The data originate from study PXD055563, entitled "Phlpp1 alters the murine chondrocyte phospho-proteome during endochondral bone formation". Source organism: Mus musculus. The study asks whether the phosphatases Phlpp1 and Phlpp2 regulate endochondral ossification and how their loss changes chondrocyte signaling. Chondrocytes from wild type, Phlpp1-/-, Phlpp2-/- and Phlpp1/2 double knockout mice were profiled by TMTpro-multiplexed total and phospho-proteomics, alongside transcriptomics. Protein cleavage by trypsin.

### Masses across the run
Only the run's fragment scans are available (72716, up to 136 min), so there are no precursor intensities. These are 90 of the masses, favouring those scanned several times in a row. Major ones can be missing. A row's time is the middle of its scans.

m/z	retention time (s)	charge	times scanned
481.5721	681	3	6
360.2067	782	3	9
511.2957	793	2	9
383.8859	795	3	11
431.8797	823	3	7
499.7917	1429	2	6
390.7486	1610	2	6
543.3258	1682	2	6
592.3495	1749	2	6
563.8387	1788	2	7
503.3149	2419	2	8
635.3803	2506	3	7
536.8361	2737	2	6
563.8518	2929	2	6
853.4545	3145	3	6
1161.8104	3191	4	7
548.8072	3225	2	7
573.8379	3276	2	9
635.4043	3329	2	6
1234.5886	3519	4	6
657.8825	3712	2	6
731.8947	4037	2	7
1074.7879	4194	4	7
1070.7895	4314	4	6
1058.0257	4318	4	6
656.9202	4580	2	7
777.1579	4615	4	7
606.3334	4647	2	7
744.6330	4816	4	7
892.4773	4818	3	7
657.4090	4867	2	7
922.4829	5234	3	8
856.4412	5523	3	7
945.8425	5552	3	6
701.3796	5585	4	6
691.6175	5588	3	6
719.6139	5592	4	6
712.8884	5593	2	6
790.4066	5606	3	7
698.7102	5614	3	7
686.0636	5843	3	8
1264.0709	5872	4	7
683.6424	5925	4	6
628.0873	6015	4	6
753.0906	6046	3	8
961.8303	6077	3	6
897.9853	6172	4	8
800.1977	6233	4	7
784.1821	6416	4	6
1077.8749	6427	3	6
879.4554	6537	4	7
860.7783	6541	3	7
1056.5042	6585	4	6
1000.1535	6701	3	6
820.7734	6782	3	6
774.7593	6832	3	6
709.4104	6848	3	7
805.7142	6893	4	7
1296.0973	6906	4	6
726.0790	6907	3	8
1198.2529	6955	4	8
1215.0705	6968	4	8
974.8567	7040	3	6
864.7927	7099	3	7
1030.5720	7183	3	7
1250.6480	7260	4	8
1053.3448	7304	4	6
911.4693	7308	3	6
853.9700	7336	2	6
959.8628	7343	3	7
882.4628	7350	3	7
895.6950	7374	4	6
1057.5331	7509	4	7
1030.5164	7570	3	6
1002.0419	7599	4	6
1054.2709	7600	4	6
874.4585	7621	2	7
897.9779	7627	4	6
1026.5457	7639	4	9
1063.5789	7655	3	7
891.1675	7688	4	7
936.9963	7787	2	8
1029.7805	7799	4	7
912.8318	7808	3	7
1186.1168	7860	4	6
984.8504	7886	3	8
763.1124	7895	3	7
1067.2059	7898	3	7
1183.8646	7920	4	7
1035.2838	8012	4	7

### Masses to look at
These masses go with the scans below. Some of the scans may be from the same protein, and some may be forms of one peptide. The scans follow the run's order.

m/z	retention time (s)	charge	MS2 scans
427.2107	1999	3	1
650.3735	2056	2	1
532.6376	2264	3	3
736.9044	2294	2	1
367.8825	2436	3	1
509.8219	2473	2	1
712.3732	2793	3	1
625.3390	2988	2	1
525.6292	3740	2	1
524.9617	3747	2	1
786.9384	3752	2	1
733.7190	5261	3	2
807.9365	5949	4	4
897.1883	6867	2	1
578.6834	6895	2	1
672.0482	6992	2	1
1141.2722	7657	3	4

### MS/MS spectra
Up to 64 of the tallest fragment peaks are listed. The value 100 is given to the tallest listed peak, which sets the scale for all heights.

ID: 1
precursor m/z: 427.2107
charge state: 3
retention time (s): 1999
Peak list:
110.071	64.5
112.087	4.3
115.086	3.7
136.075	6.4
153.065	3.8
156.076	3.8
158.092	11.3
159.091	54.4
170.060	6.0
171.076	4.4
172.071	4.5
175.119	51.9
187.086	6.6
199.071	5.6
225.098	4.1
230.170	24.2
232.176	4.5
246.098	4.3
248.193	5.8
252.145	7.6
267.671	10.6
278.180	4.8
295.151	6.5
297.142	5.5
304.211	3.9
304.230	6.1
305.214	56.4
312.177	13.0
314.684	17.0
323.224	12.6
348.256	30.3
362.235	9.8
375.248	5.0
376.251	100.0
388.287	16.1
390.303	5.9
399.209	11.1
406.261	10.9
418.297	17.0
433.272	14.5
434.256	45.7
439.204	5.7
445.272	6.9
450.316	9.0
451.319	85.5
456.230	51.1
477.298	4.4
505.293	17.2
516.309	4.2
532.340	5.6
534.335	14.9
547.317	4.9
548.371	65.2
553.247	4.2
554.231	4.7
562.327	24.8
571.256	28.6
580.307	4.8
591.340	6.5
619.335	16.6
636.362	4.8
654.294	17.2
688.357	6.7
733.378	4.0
Matched peaks: y1+ +R 175.119, y2+ +H 312.177, y3+ +S 399.209, y4+ +G 456.230, y5+ +D 571.256, b1+ +(+304.21)-A 376.251, b2+ +W 562.327, y1-NH3+ 158.092, y2-NH3+ 295.151, y4-NH3+ 439.204, y5-NH3+ 554.231, y6-CH4SO+ 654.294, a1+ 348.256, a2+ 534.335, int(SH) 225.098, imm H 110.071, imm R-NH3 112.087, imm W 159.091, intact tag 305.214
Rank 1: (+304.21)-AWM(+15.99)DGSHR
How sure: near certain
Source protein: Prolow-density lipoprotein receptor-related protein 1 (Lrp1, Q91ZX7)

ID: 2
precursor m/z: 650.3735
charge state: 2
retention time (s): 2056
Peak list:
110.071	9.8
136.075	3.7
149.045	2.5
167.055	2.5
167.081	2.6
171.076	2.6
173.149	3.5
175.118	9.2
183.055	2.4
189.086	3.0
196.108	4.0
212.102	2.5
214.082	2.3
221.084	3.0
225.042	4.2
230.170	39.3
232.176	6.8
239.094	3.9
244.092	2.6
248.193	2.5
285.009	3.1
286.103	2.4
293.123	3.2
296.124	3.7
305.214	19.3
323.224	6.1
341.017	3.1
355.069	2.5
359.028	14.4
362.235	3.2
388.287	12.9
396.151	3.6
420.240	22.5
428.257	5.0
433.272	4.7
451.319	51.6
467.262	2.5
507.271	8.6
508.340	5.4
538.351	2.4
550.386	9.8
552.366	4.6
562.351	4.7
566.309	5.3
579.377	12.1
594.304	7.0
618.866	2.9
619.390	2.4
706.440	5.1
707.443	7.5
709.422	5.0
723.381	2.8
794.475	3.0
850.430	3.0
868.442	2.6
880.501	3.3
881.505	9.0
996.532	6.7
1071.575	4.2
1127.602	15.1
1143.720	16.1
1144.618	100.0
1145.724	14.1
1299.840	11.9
Matched peaks: y1+ +K(+304.21) 451.319, y2+ +T 552.366, y4+ +GP 706.440, y6+ +SS 880.501, b1+ +(+304.21)-D 420.240, b2+ +S 507.271, b3+ +S 594.304, a3+ 566.309, intact tag 305.214
Rank 1: (+304.21)-DSSGPTK(+304.21)
How sure: toss-up
Source protein: Zinc finger protein 592 (Znf592, Q8BHZ4), if the peptide is right

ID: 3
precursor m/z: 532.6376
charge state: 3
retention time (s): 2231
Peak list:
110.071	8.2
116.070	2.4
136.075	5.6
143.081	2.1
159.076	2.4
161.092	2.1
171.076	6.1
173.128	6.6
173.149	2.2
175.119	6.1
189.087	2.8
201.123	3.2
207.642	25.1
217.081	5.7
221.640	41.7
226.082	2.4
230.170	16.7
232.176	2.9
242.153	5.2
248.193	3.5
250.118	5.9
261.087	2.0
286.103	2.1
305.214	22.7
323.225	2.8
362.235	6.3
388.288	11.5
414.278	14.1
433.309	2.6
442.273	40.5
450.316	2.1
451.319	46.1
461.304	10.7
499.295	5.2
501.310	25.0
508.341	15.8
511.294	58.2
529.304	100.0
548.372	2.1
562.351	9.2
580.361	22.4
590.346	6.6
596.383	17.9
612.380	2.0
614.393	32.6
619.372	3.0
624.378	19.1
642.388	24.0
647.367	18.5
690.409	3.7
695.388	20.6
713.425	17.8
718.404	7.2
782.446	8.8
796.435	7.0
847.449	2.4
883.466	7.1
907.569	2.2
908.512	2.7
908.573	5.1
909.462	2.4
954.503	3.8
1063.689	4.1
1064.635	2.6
Matched peaks: y1+ +K(+304.21) 451.319, y2+ +E 580.361, y3+ +D 695.388, y4+ +T 796.435, y5+ +S 883.466, y6+ +A 954.503, b1+ +(+304.21)-H 442.273, b1++ 221.640, b2+ +S 529.304, b3+ +L 642.388, b4+ +A 713.425, y1-H2O+ 433.309, y2-H2O+ 562.351, b2-H2O+ 511.294, b3-H2O+ 624.378, b5-H2O+ 782.446, a1+ 414.278, a2+ 501.310, a3+ 614.393, int(AS) 159.076, int(ST-CO) 161.092, int(ST-H2O) 171.076, int(SL-CO) 173.128, int(ST) 189.087, int(SL) 201.123, int(TD) 217.081, imm H 110.071, intact tag 305.214
Rank 1: (+304.21)-HSLASTDEK(+304.21)
How sure: very likely
Source protein: Prolow-density lipoprotein receptor-related protein 1 (Lrp1, Q91ZX7)

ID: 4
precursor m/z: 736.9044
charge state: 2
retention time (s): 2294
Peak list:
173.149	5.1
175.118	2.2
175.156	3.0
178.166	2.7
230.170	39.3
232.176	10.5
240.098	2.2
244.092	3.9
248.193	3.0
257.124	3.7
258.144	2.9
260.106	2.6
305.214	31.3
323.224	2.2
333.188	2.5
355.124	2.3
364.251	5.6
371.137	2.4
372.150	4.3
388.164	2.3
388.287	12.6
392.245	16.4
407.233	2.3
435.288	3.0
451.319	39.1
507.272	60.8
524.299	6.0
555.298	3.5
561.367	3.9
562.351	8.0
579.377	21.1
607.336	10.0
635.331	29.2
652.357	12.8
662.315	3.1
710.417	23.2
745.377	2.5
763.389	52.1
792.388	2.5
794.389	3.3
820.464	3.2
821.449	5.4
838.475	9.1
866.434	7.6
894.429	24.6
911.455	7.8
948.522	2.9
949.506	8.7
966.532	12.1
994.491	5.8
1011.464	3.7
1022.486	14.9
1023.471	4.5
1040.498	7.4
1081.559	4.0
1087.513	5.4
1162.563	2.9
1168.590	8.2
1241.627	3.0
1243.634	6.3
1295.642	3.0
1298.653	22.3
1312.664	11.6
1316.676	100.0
Matched peaks: y1+ +K(+304.21) 451.319, y2+ +Q 579.377, y3+ +M 710.417, y4+ +Q 838.475, y5+ +Q 966.532, y6+ +D 1081.559, b1+ +(+304.21)-S 392.245, b2+ +D 507.272, b3+ +Q 635.331, b4+ +Q 763.389, b5+ +M 894.429, b6+ +Q 1022.486, y2-H2O+ 561.367, y2-NH3+ 562.351, y4-H2O+ 820.464, y4-NH3+ 821.449, y5-NH3+ 949.506, b4-H2O+ 745.377, a1+ 364.251, a3+ 607.336, a5+ 866.434, a6+ 994.491, int(DQ) 244.092, int(QQ) 257.124, int(QM) 260.106, int(DQQ) 372.150, int(QQM) 388.164, intact tag 305.214
Rank 1: (+304.21)-SDQQMQK(+304.21)
How sure: near certain
Source protein: Probable rRNA-processing protein EBP2 (Ebna1bp2, Q9D903)

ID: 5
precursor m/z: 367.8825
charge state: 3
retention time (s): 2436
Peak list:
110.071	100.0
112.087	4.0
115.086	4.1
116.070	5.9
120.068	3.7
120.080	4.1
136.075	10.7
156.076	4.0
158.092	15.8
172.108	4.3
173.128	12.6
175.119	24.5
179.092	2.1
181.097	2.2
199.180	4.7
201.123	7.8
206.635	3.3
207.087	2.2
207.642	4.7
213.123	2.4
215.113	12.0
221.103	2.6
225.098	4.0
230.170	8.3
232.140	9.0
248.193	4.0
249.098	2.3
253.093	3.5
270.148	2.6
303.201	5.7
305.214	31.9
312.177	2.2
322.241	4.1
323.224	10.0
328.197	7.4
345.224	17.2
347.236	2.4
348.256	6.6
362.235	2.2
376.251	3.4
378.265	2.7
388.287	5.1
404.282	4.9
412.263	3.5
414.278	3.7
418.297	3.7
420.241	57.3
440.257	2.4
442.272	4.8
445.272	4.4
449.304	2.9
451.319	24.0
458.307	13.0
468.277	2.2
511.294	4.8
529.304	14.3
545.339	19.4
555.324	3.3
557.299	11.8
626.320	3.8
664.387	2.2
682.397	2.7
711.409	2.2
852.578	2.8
Matched peaks: y1+ +R 175.119, y2+ +G 232.140, y3+ +I 345.224, y4+ +L 458.307, y5+ +S 545.339, y6+ +H 682.397, b1+ +(+304.21)-D 420.241, b2+ +H 557.299, y1-NH3+ 158.092, y2-NH3+ 215.113, y3-NH3+ 328.197, y6-H2O+ 664.387, b2-H2O++ 270.148, b3-H2O+ 626.320, a2+ 529.304, int(SL-CO) 173.128, int(SL) 201.123, int(HS-H2O) 207.087, int(HS) 225.098, imm H 110.071, imm R-NH3 112.087, intact tag 305.214
Rank 1: (+304.21)-DHSLIGR
How sure: very likely
Source protein: Prolow-density lipoprotein receptor-related protein 1 (Lrp1, Q91ZX7) (or a close relative)

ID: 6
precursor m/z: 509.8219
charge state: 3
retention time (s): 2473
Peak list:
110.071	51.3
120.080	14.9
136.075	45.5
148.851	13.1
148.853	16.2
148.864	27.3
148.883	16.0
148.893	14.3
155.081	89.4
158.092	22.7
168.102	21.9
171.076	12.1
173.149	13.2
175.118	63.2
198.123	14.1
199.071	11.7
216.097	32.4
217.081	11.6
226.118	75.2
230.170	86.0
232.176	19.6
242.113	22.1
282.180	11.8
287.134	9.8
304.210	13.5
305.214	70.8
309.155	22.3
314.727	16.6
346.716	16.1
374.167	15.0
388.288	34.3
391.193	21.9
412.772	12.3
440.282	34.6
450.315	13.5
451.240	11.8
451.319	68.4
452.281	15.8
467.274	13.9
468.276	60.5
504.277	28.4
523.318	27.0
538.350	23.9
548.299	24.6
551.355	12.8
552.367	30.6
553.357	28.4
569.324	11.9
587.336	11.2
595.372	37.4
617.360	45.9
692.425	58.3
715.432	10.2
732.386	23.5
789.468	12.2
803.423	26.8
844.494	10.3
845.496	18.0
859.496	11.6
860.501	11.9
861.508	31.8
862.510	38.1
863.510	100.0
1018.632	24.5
Matched peaks: no assignments
Rank 1: no confident match

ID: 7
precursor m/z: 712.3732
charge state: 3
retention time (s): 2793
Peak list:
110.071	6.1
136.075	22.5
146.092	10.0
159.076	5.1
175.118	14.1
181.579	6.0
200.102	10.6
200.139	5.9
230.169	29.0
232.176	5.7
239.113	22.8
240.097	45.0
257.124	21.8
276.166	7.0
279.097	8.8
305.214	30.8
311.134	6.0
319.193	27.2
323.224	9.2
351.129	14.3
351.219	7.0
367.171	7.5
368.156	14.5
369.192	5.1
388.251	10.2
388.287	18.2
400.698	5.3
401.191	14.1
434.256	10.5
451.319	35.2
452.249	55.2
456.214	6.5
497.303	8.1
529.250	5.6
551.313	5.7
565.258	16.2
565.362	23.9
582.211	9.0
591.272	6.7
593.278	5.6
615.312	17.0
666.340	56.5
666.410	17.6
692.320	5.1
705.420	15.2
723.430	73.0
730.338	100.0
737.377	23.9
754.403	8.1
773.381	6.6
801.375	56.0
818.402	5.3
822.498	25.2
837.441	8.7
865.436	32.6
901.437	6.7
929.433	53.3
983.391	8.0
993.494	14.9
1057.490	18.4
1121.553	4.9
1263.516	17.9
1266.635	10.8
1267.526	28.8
Matched peaks: y1+ +K(+304.21) 451.319, y2+ +N 565.362, y3+ +T 666.410, y4+ +G 723.430, y5+ +V 822.498, b1+ +(+304.21)-M(+15.99) 452.249, b2+ +Y 615.312, b3+ +D 730.338, b4+ +A 801.375, b5+ +Q 929.433, b6+ +Q 1057.490, y4-H2O+ 705.420, b2-CH4SO+ 551.313, b3-CH4SO+ 666.340, b4-CH4SO+ 737.377, b5-CH4SO+ 865.436, b6-CH4SO+ 993.494, b7-CH4SO+ 1121.553, a4+ 773.381, a5+ 901.437, int(GT) 159.076, int(AQ) 200.102, int(QQ) 257.124, int(YD) 279.097, imm Y 136.075, intact tag 305.214
Rank 1: (+304.21)-M(+15.99)YDAQQQQVGTNK(+304.21)
How sure: near certain
Source protein: Prolow-density lipoprotein receptor-related protein 1 (Lrp1, Q91ZX7)

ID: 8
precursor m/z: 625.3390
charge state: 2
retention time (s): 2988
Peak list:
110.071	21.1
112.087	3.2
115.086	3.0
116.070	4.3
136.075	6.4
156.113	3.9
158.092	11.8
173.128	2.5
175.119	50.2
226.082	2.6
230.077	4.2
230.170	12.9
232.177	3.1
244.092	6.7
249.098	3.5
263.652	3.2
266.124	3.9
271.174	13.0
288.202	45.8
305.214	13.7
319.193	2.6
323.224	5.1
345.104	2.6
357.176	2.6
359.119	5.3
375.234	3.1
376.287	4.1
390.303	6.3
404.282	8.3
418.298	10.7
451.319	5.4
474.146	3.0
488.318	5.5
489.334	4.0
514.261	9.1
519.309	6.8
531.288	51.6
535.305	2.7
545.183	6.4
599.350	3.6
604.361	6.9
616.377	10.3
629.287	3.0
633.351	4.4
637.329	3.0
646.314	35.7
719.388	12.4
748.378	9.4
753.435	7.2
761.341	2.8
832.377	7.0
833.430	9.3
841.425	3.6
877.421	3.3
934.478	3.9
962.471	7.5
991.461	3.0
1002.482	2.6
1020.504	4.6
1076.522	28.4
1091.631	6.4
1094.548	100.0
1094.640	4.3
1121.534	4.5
Matched peaks: y1+ +R 175.119, y2+ +I 288.202, y4+ +NE 531.288, y5+ +D 646.314, y6+ +D 761.341, y7+ +A 832.377, b1+ +(+304.21)-I 418.298, b2+ +A 489.334, b3+ +D 604.361, b4+ +D 719.388, b5+ +N 833.430, b6+ +E 962.471, y1-NH3+ 158.092, y2-NH3+ 271.174, y4-NH3+ 514.261, y5-NH3+ 629.287, a1+ 390.303, a6+ 934.478, int(NE-H2O) 226.082, int(DN) 230.077, int(NE) 244.092, int(DDN) 345.104, int(NEI) 357.176, int(DNE) 359.119, int(DDNE) 474.146, imm R-NH3 112.087, intact tag 305.214
Rank 1: (+304.21)-IADDNEIR
How sure: near certain
Source protein: Prolow-density lipoprotein receptor-related protein 1 (Lrp1, Q91ZX7)

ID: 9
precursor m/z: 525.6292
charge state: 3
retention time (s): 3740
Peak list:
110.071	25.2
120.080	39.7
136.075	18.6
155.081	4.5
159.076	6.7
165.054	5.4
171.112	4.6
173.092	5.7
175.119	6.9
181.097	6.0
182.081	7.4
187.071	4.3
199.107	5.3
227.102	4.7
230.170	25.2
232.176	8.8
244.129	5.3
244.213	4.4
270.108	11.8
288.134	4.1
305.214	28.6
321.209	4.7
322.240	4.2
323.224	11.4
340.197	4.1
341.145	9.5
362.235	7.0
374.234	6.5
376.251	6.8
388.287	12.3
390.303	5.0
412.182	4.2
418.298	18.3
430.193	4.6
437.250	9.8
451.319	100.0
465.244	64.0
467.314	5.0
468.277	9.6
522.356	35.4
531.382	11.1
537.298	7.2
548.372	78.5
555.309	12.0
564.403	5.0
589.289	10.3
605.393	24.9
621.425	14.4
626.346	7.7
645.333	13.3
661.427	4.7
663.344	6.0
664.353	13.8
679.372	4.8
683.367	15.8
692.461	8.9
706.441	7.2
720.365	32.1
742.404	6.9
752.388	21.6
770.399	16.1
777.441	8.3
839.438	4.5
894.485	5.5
Matched peaks: y1+ +K(+304.21) 451.319, y2+ +P 548.372, y3+ +G 605.393, y4+ +T 706.441, b1+ +(+304.21)-C(+57.02) 465.244, b3+ +PT 663.344, b4+ +G 720.365, b3-H2O+ 645.333, a1+ 437.250, int(GP) 155.081, int(TG) 159.076, int(PT-CO) 171.112, int(PT-H2O) 181.097, int(PT) 199.107, imm F 120.080, intact tag 305.214, b3+ 13C 664.353
Rank 1: (+304.21)-C(+57.02)PTGFTGPK(+304.21) picked at isotope +2
How sure: near certain
Source protein: Prolow-density lipoprotein receptor-related protein 1 (Lrp1, Q91ZX7)

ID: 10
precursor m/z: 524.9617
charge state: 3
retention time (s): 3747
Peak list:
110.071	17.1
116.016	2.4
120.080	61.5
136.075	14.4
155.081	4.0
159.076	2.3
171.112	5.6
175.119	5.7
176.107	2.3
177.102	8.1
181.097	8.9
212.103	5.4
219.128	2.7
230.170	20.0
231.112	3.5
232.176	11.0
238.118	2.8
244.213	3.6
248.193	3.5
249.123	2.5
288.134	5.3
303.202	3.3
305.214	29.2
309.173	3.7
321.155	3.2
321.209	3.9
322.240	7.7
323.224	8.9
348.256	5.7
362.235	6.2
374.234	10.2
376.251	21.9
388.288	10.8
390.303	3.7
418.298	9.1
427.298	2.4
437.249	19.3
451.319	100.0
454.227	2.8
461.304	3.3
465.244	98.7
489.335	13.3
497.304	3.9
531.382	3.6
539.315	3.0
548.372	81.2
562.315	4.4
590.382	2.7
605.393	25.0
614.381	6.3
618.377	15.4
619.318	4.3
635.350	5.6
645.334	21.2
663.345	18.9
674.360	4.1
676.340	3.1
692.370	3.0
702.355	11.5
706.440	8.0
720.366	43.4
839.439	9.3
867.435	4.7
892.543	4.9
Matched peaks: y1+ +K(+304.21) 451.319, y2+ +P 548.372, y3+ +G 605.393, y3++ 303.202, y4+ +T 706.440, b1+ +(+304.21)-C(+57.02) 465.244, b3+ +PT 663.345, b4+ +G 720.366, b5+ +F 867.435, b3-H2O+ 645.334, b4-H2O+ 702.355, a1+ 437.249, a3+ 635.350, a4+ 692.370, a5+ 839.439, int(GP) 155.081, int(TG) 159.076, int(FT-H2O) 231.112, int(FT) 249.123, imm F 120.080, intact tag 305.214
Rank 1: (+304.21)-C(+57.02)PTGFTGPK(+304.21)
How sure: near certain
Source protein: Prolow-density lipoprotein receptor-related protein 1 (Lrp1, Q91ZX7)

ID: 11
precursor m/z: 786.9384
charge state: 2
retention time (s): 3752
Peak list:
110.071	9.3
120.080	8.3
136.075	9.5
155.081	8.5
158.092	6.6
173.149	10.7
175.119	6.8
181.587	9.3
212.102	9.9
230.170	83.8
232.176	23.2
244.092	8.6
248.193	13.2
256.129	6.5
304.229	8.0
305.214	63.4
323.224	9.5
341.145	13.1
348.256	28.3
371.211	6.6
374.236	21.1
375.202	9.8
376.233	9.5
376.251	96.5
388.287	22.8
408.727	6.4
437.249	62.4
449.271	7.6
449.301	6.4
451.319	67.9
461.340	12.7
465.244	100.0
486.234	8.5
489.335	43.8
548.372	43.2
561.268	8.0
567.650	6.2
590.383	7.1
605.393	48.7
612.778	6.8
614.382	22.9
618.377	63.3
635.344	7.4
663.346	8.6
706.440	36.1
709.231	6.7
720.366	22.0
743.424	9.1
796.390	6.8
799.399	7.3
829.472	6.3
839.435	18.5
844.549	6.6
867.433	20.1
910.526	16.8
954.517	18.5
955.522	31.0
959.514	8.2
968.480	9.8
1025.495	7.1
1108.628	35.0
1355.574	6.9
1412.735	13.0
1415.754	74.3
Same neutral mass as scan 10, in a different charge state and at about the same time. The peaks in common include that scan's b1+, b3+, b4+, b5+, y1+, y2+, y3+ and y4+.
Matched peaks: y1+ +K(+304.21) 451.319, y2+ +P 548.372, y3+ +G 605.393, y4+ +T 706.440, y6+ +GF 910.526, y8+ +PT 1108.628, b1+ +(+304.21)-C(+57.02) 465.244, b3+ +PT 663.346, b4+ +G 720.366, b5+ +F 867.433, b6+ +T 968.480, b7+ +G 1025.495, a1+ 437.249, a3+ 635.344, a5+ 839.435, int(PTG) 256.129, int(PTGFTG) 561.268, imm F 120.080, intact tag 305.214
Rank 1: (+304.21)-C(+57.02)PTGFTGPK(+304.21)
How sure: near certain
Source protein: Prolow-density lipoprotein receptor-related protein 1 (Lrp1, Q91ZX7)
Likely interfering peptide: (+304.21)-AIEPNEYK(+304.21), 2+, precursor 786.45. Ions: b2+ 489.335, y2+ 614.382, b3+ 618.377, y3+ 743.424, b5+ 829.472, y5+ 954.517

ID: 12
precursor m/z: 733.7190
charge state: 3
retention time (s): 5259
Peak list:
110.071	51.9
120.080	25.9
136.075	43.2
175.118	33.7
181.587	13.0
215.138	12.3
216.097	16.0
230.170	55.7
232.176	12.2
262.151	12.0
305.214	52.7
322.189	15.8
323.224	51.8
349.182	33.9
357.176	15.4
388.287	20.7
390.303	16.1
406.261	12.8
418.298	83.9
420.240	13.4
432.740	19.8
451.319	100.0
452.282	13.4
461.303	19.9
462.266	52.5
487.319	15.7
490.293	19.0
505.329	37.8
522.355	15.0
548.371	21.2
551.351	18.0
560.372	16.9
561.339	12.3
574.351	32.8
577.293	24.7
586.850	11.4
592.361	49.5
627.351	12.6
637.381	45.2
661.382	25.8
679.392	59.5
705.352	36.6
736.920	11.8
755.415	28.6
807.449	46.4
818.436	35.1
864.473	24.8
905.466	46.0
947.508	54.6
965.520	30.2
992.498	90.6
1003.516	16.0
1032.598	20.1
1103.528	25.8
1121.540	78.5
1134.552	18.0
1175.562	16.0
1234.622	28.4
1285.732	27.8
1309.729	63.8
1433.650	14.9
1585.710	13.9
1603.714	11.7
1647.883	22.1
Matched peaks: y1+ +R 175.118, y2+ +S 262.151, y3+ +S 349.182, y4+ +I 462.266, y5+ +D 577.293, y6+ +Q 705.352, y7+ +L 818.436, y8+ +S 905.466, y9+ +S 992.498, y10+ +E 1121.540, y11+ +I 1234.622, b1+ +(+304.21)-L 418.298, b2+ +S 505.329, b3+ +S 592.361, b4+ +S 679.392, b5+ +Q 807.449, b6+ +G 864.473, b7+ +T 965.520, y10-H2O+ 1103.528, b2-H2O+ 487.319, b3-H2O+ 574.351, b4-H2O+ 661.382, b7-H2O+ 947.508, a1+ 390.303, int(TI) 215.138, int(SQ) 216.097, int(LQD) 357.176, intact tag 305.214
Rank 1: (+304.21)-LSSSQGTIESSLQDISSR
How sure: near certain
Source protein: Serine/threonine-protein kinase TBK1 (Tbk1, Q9WUN2)

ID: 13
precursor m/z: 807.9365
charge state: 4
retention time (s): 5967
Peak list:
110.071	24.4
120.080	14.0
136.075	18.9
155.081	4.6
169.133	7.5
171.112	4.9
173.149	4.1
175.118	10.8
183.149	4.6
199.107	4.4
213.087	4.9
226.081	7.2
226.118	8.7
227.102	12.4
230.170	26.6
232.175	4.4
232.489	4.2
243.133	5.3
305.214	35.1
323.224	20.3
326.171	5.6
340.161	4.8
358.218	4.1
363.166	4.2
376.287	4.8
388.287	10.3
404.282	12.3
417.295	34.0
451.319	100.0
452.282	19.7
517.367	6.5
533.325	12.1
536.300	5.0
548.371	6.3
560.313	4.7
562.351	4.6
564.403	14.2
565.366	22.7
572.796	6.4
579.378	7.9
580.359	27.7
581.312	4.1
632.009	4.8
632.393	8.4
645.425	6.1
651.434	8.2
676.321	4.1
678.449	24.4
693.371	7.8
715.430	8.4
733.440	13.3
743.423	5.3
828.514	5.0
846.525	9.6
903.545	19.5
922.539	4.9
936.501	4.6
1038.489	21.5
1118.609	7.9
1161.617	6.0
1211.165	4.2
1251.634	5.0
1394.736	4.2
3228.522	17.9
Matched peaks: y1+ +K(+304.21) 451.319, y2+ +Q 579.378, y5+ +NQD 936.501, y7+ +PQ 1161.617, y7++ 581.312, b2+ +(+304.21)-LD 533.325, b3+ +V 632.393, b4+ +T 733.440, b5+ +L 846.525, b6+ +G 903.545, y2-NH3+ 562.351, y7-NH3++ 572.796, b4-H2O+ 715.430, b5-H2O+ 828.514, int(VPE) 326.171, int(PQN) 340.161, intact tag 305.214
Rank 1: (+304.21)-LDVTLGPVPEVSETQPTPQNQDQK(+304.21)
How sure: very likely
Source protein: Probable rRNA-processing protein EBP2 (Ebna1bp2, Q9D903)

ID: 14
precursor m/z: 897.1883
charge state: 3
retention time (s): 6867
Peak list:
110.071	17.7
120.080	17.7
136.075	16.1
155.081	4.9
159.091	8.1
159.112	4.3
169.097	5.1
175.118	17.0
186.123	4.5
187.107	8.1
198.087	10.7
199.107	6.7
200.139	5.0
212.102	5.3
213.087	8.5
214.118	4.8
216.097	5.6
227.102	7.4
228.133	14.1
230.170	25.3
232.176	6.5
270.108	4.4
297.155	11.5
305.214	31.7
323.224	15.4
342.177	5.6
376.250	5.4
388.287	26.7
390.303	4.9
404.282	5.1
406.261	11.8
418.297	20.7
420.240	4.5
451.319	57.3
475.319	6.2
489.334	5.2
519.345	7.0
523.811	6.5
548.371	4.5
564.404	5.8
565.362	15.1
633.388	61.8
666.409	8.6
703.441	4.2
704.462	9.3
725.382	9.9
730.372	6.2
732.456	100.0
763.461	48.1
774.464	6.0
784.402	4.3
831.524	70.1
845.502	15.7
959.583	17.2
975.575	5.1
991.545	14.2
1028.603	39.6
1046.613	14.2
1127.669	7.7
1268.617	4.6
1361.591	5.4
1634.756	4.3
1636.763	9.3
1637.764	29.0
Matched peaks: y1+ +K(+304.21) 451.319, y2+ +N 565.362, y3+ +T 666.409, y4+ +P 763.461, y6+ +NN 991.545, b1+ +(+304.21)-T 406.261, b2+ +L 519.345, b3+ +N 633.388, b4+ +V 732.456, b5+ +V 831.524, b6+ +Q 959.583, b7+ +S 1046.613, b7-H2O+ 1028.603, b8-H2O+ 1127.669, a4+ 704.462, int(SV-CO) 159.112, int(SV-H2O) 169.097, int(NV-CO) 186.123, int(SV) 187.107, int(QS-H2O) 198.087, int(PT) 199.107, int(LN-CO) 200.139, int(NP) 212.102, int(NV) 214.118, int(QS) 216.097, int(LN) 228.133, int(NIN) 342.177, intact tag 305.214
Rank 1: (+304.21)-TLNVVQSVLNINVNNPTNK(+304.21)
How sure: near certain
Source protein: Nucleolar protein 8 (Nol8, Q3UHX0)

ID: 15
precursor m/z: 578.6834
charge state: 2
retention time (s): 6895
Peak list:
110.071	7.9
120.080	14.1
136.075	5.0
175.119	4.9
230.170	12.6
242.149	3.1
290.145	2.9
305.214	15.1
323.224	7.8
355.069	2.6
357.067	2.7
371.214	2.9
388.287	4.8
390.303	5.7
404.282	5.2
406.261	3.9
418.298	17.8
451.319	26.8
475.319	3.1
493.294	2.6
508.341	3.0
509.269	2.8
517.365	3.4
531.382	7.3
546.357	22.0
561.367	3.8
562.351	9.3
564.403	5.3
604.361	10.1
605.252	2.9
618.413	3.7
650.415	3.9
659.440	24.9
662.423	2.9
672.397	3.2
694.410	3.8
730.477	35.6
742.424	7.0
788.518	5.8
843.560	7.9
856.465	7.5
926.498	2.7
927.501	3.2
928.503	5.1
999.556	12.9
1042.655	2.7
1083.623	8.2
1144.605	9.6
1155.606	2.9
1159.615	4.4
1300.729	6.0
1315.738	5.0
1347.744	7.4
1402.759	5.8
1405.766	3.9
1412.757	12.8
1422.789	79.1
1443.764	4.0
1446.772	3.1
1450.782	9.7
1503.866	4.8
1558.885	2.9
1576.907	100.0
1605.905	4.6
Matched peaks: no assignments
Rank 1: none found

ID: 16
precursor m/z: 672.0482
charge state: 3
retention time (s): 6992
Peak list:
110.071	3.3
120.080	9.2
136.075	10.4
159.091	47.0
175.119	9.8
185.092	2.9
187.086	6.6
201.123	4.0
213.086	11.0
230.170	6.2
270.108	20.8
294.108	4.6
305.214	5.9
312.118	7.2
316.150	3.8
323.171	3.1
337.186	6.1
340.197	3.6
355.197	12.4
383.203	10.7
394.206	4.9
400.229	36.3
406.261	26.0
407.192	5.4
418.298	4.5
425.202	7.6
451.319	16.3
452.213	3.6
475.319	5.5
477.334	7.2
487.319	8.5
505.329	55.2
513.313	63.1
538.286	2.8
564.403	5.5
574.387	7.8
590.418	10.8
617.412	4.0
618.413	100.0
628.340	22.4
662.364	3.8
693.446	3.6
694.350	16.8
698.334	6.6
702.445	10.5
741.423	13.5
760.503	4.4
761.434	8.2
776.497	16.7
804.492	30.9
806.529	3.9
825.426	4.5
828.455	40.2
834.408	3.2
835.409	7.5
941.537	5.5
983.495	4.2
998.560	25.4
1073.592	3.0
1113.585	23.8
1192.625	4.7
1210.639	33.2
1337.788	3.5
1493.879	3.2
Matched peaks: y1+ +R 175.119, y4+ +PAG 400.229, y5+ +I 513.313, y6+ +D 628.340, y7+ +L 741.423, y8+ +S 828.455, y9+ +L 941.537, y10+ +G 998.560, y11+ +N(+0.98) 1113.585, y12+ +P 1210.639, b1+ +(+304.21)-T 406.261, b2+ +V 505.329, b3+ +L 618.413, b4+ +W 804.492, b7+ +PN(+0.98)G 1073.592, y4-NH3+ 383.203, y12-H2O+ 1192.625, b2-H2O+ 487.319, a2+ 477.334, a3+ 590.418, a4+ 776.497, int(PN(+0.98)-CO) 185.092, int(LS) 201.123, int(PN(+0.98)) 213.086, int(PN(+0.98)G) 270.108, int(SLD) 316.150, imm W 159.091, intact tag 305.214
Rank 1: (+304.21)-TVLWPN(+0.98)GLSLDIPAGR
How sure: near certain
Source protein: Prolow-density lipoprotein receptor-related protein 1 (Lrp1, Q91ZX7)

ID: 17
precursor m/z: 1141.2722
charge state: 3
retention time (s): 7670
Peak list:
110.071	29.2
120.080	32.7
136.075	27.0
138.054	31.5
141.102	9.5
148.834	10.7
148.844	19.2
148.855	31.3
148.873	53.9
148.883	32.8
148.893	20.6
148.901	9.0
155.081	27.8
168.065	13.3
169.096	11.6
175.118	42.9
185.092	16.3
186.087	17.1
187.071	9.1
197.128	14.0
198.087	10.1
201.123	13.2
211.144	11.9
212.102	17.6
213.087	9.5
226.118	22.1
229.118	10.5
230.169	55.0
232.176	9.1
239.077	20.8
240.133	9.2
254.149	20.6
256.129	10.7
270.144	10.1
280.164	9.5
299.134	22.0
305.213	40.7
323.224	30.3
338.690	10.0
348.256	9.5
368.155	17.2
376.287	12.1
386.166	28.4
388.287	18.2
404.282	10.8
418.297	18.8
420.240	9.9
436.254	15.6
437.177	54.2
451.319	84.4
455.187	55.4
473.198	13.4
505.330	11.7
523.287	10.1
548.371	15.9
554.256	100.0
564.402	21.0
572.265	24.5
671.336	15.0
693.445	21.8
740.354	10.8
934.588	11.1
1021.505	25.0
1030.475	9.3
Matched peaks: y1+ +K(+304.21) 451.319, y2+ +I 564.402, y3+ +E 693.445, y5+ +LQ 934.588, b2+ +(+42.01)-AA 185.092, b3+ +N 299.134, b4+ +S 386.166, b5+ +S 473.198, b6+ +V 572.265, b7+ +V 671.336, b4-H2O+ 368.155, b5-H2O+ 455.187, b6-H2O+ 554.256, b8-H2O+ 740.354, int(VPG) 254.149, imm F 120.080, intact tag 305.213
Rank 1: (+42.01)-AANSSVVSVAAAATAVPGVSTVADFSDLQEIK(+304.21)
How sure: very likely
Source protein: Cell division cycle protein 23 homolog (Cdc23, Q8BGZ4)

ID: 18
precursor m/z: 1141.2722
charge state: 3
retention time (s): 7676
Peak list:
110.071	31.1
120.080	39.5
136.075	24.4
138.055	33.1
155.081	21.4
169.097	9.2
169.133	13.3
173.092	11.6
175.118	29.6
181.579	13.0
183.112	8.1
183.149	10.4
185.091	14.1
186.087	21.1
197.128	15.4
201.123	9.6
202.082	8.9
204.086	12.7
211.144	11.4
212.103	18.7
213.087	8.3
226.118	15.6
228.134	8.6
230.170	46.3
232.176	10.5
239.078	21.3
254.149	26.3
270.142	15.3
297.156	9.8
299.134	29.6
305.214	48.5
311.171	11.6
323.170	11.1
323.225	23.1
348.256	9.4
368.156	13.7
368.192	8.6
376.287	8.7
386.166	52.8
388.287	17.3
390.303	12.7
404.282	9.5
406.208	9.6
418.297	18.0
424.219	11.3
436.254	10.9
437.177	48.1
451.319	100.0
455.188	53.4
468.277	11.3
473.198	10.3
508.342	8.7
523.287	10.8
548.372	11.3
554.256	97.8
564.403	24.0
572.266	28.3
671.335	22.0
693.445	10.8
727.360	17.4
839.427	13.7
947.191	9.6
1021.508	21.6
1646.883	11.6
The same precursor as scan 17 and at about the same time. Recurring here: that scan's b3+, b4+, b5+, b6+, b7+, y1+, y2+ and y3+.
Matched peaks: y1+ +K(+304.21) 451.319, y2+ +I 564.403, y3+ +E 693.445, b2+ +(+42.01)-AA 185.091, b3+ +N 299.134, b4+ +S 386.166, b5+ +S 473.198, b6+ +V 572.266, b7+ +V 671.335, b4-H2O+ 368.156, b5-H2O+ 455.188, b6-H2O+ 554.256, b9-H2O+ 839.427, int(VPG) 254.149, imm F 120.080, intact tag 305.214
Rank 1: (+42.01)-AANSSVVSVAAAATAVPGVSTVADFSDLQEIK(+304.21)
How sure: very likely
Source protein: Cell division cycle protein 23 homolog (Cdc23, Q8BGZ4)

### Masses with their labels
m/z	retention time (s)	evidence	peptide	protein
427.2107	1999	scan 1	(+304.21)-AWM(+15.99)DGSHR	Lrp1
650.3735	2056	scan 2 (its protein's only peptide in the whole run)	(+304.21)-DSSGPTK(+304.21) (only a guess)	Znf592, if the peptide is right (rests on one peptide)
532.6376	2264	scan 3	(+304.21)-HSLASTDEK(+304.21)	Lrp1
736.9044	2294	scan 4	(+304.21)-SDQQMQK(+304.21)	Ebna1bp2
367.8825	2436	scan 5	(+304.21)-DHSLIGR	Lrp1 (or a close relative)
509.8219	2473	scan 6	no label	-
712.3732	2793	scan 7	(+304.21)-M(+15.99)YDAQQQQVGTNK(+304.21)	Lrp1
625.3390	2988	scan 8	(+304.21)-IADDNEIR	Lrp1
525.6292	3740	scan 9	(+304.21)-C(+57.02)PTGFTGPK(+304.21) picked at isotope +2	Lrp1
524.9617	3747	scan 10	(+304.21)-C(+57.02)PTGFTGPK(+304.21)	Lrp1
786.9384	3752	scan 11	(+304.21)-C(+57.02)PTGFTGPK(+304.21)	Lrp1
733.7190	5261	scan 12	(+304.21)-LSSSQGTIESSLQDISSR	Tbk1
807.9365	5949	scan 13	(+304.21)-LDVTLGPVPEVSETQPTPQNQDQK(+304.21)	Ebna1bp2
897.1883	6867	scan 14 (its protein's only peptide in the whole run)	(+304.21)-TLNVVQSVLNINVNNPTNK(+304.21)	Nol8 (rests on one peptide)
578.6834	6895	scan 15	no label	-
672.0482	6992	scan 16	(+304.21)-TVLWPN(+0.98)GLSLDIPAGR	Lrp1
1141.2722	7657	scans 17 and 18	(+42.01)-AANSSVVSVAAAATAVPGVSTVADFSDLQEIK(+304.21)	Cdc23

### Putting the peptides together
- Scans 1, 3, 5, 7, 8, 9, 10, 11 and 16: 7 peptides of Prolow-density lipoprotein receptor-related protein 1 (Lrp1, Q91ZX7). These scans cover residues 683-690, 698-713, 795-807, 3167-3173, 3873-3880, 4259-4267 and 4520-4528 of its 4545 residues. 1 of the peptides could also come from a close relative.
- Scans 4 and 13: 2 peptides of Probable rRNA-processing protein EBP2 (Ebna1bp2, Q9D903). These scans cover residues 70-93 and 143-149 of its 306 residues.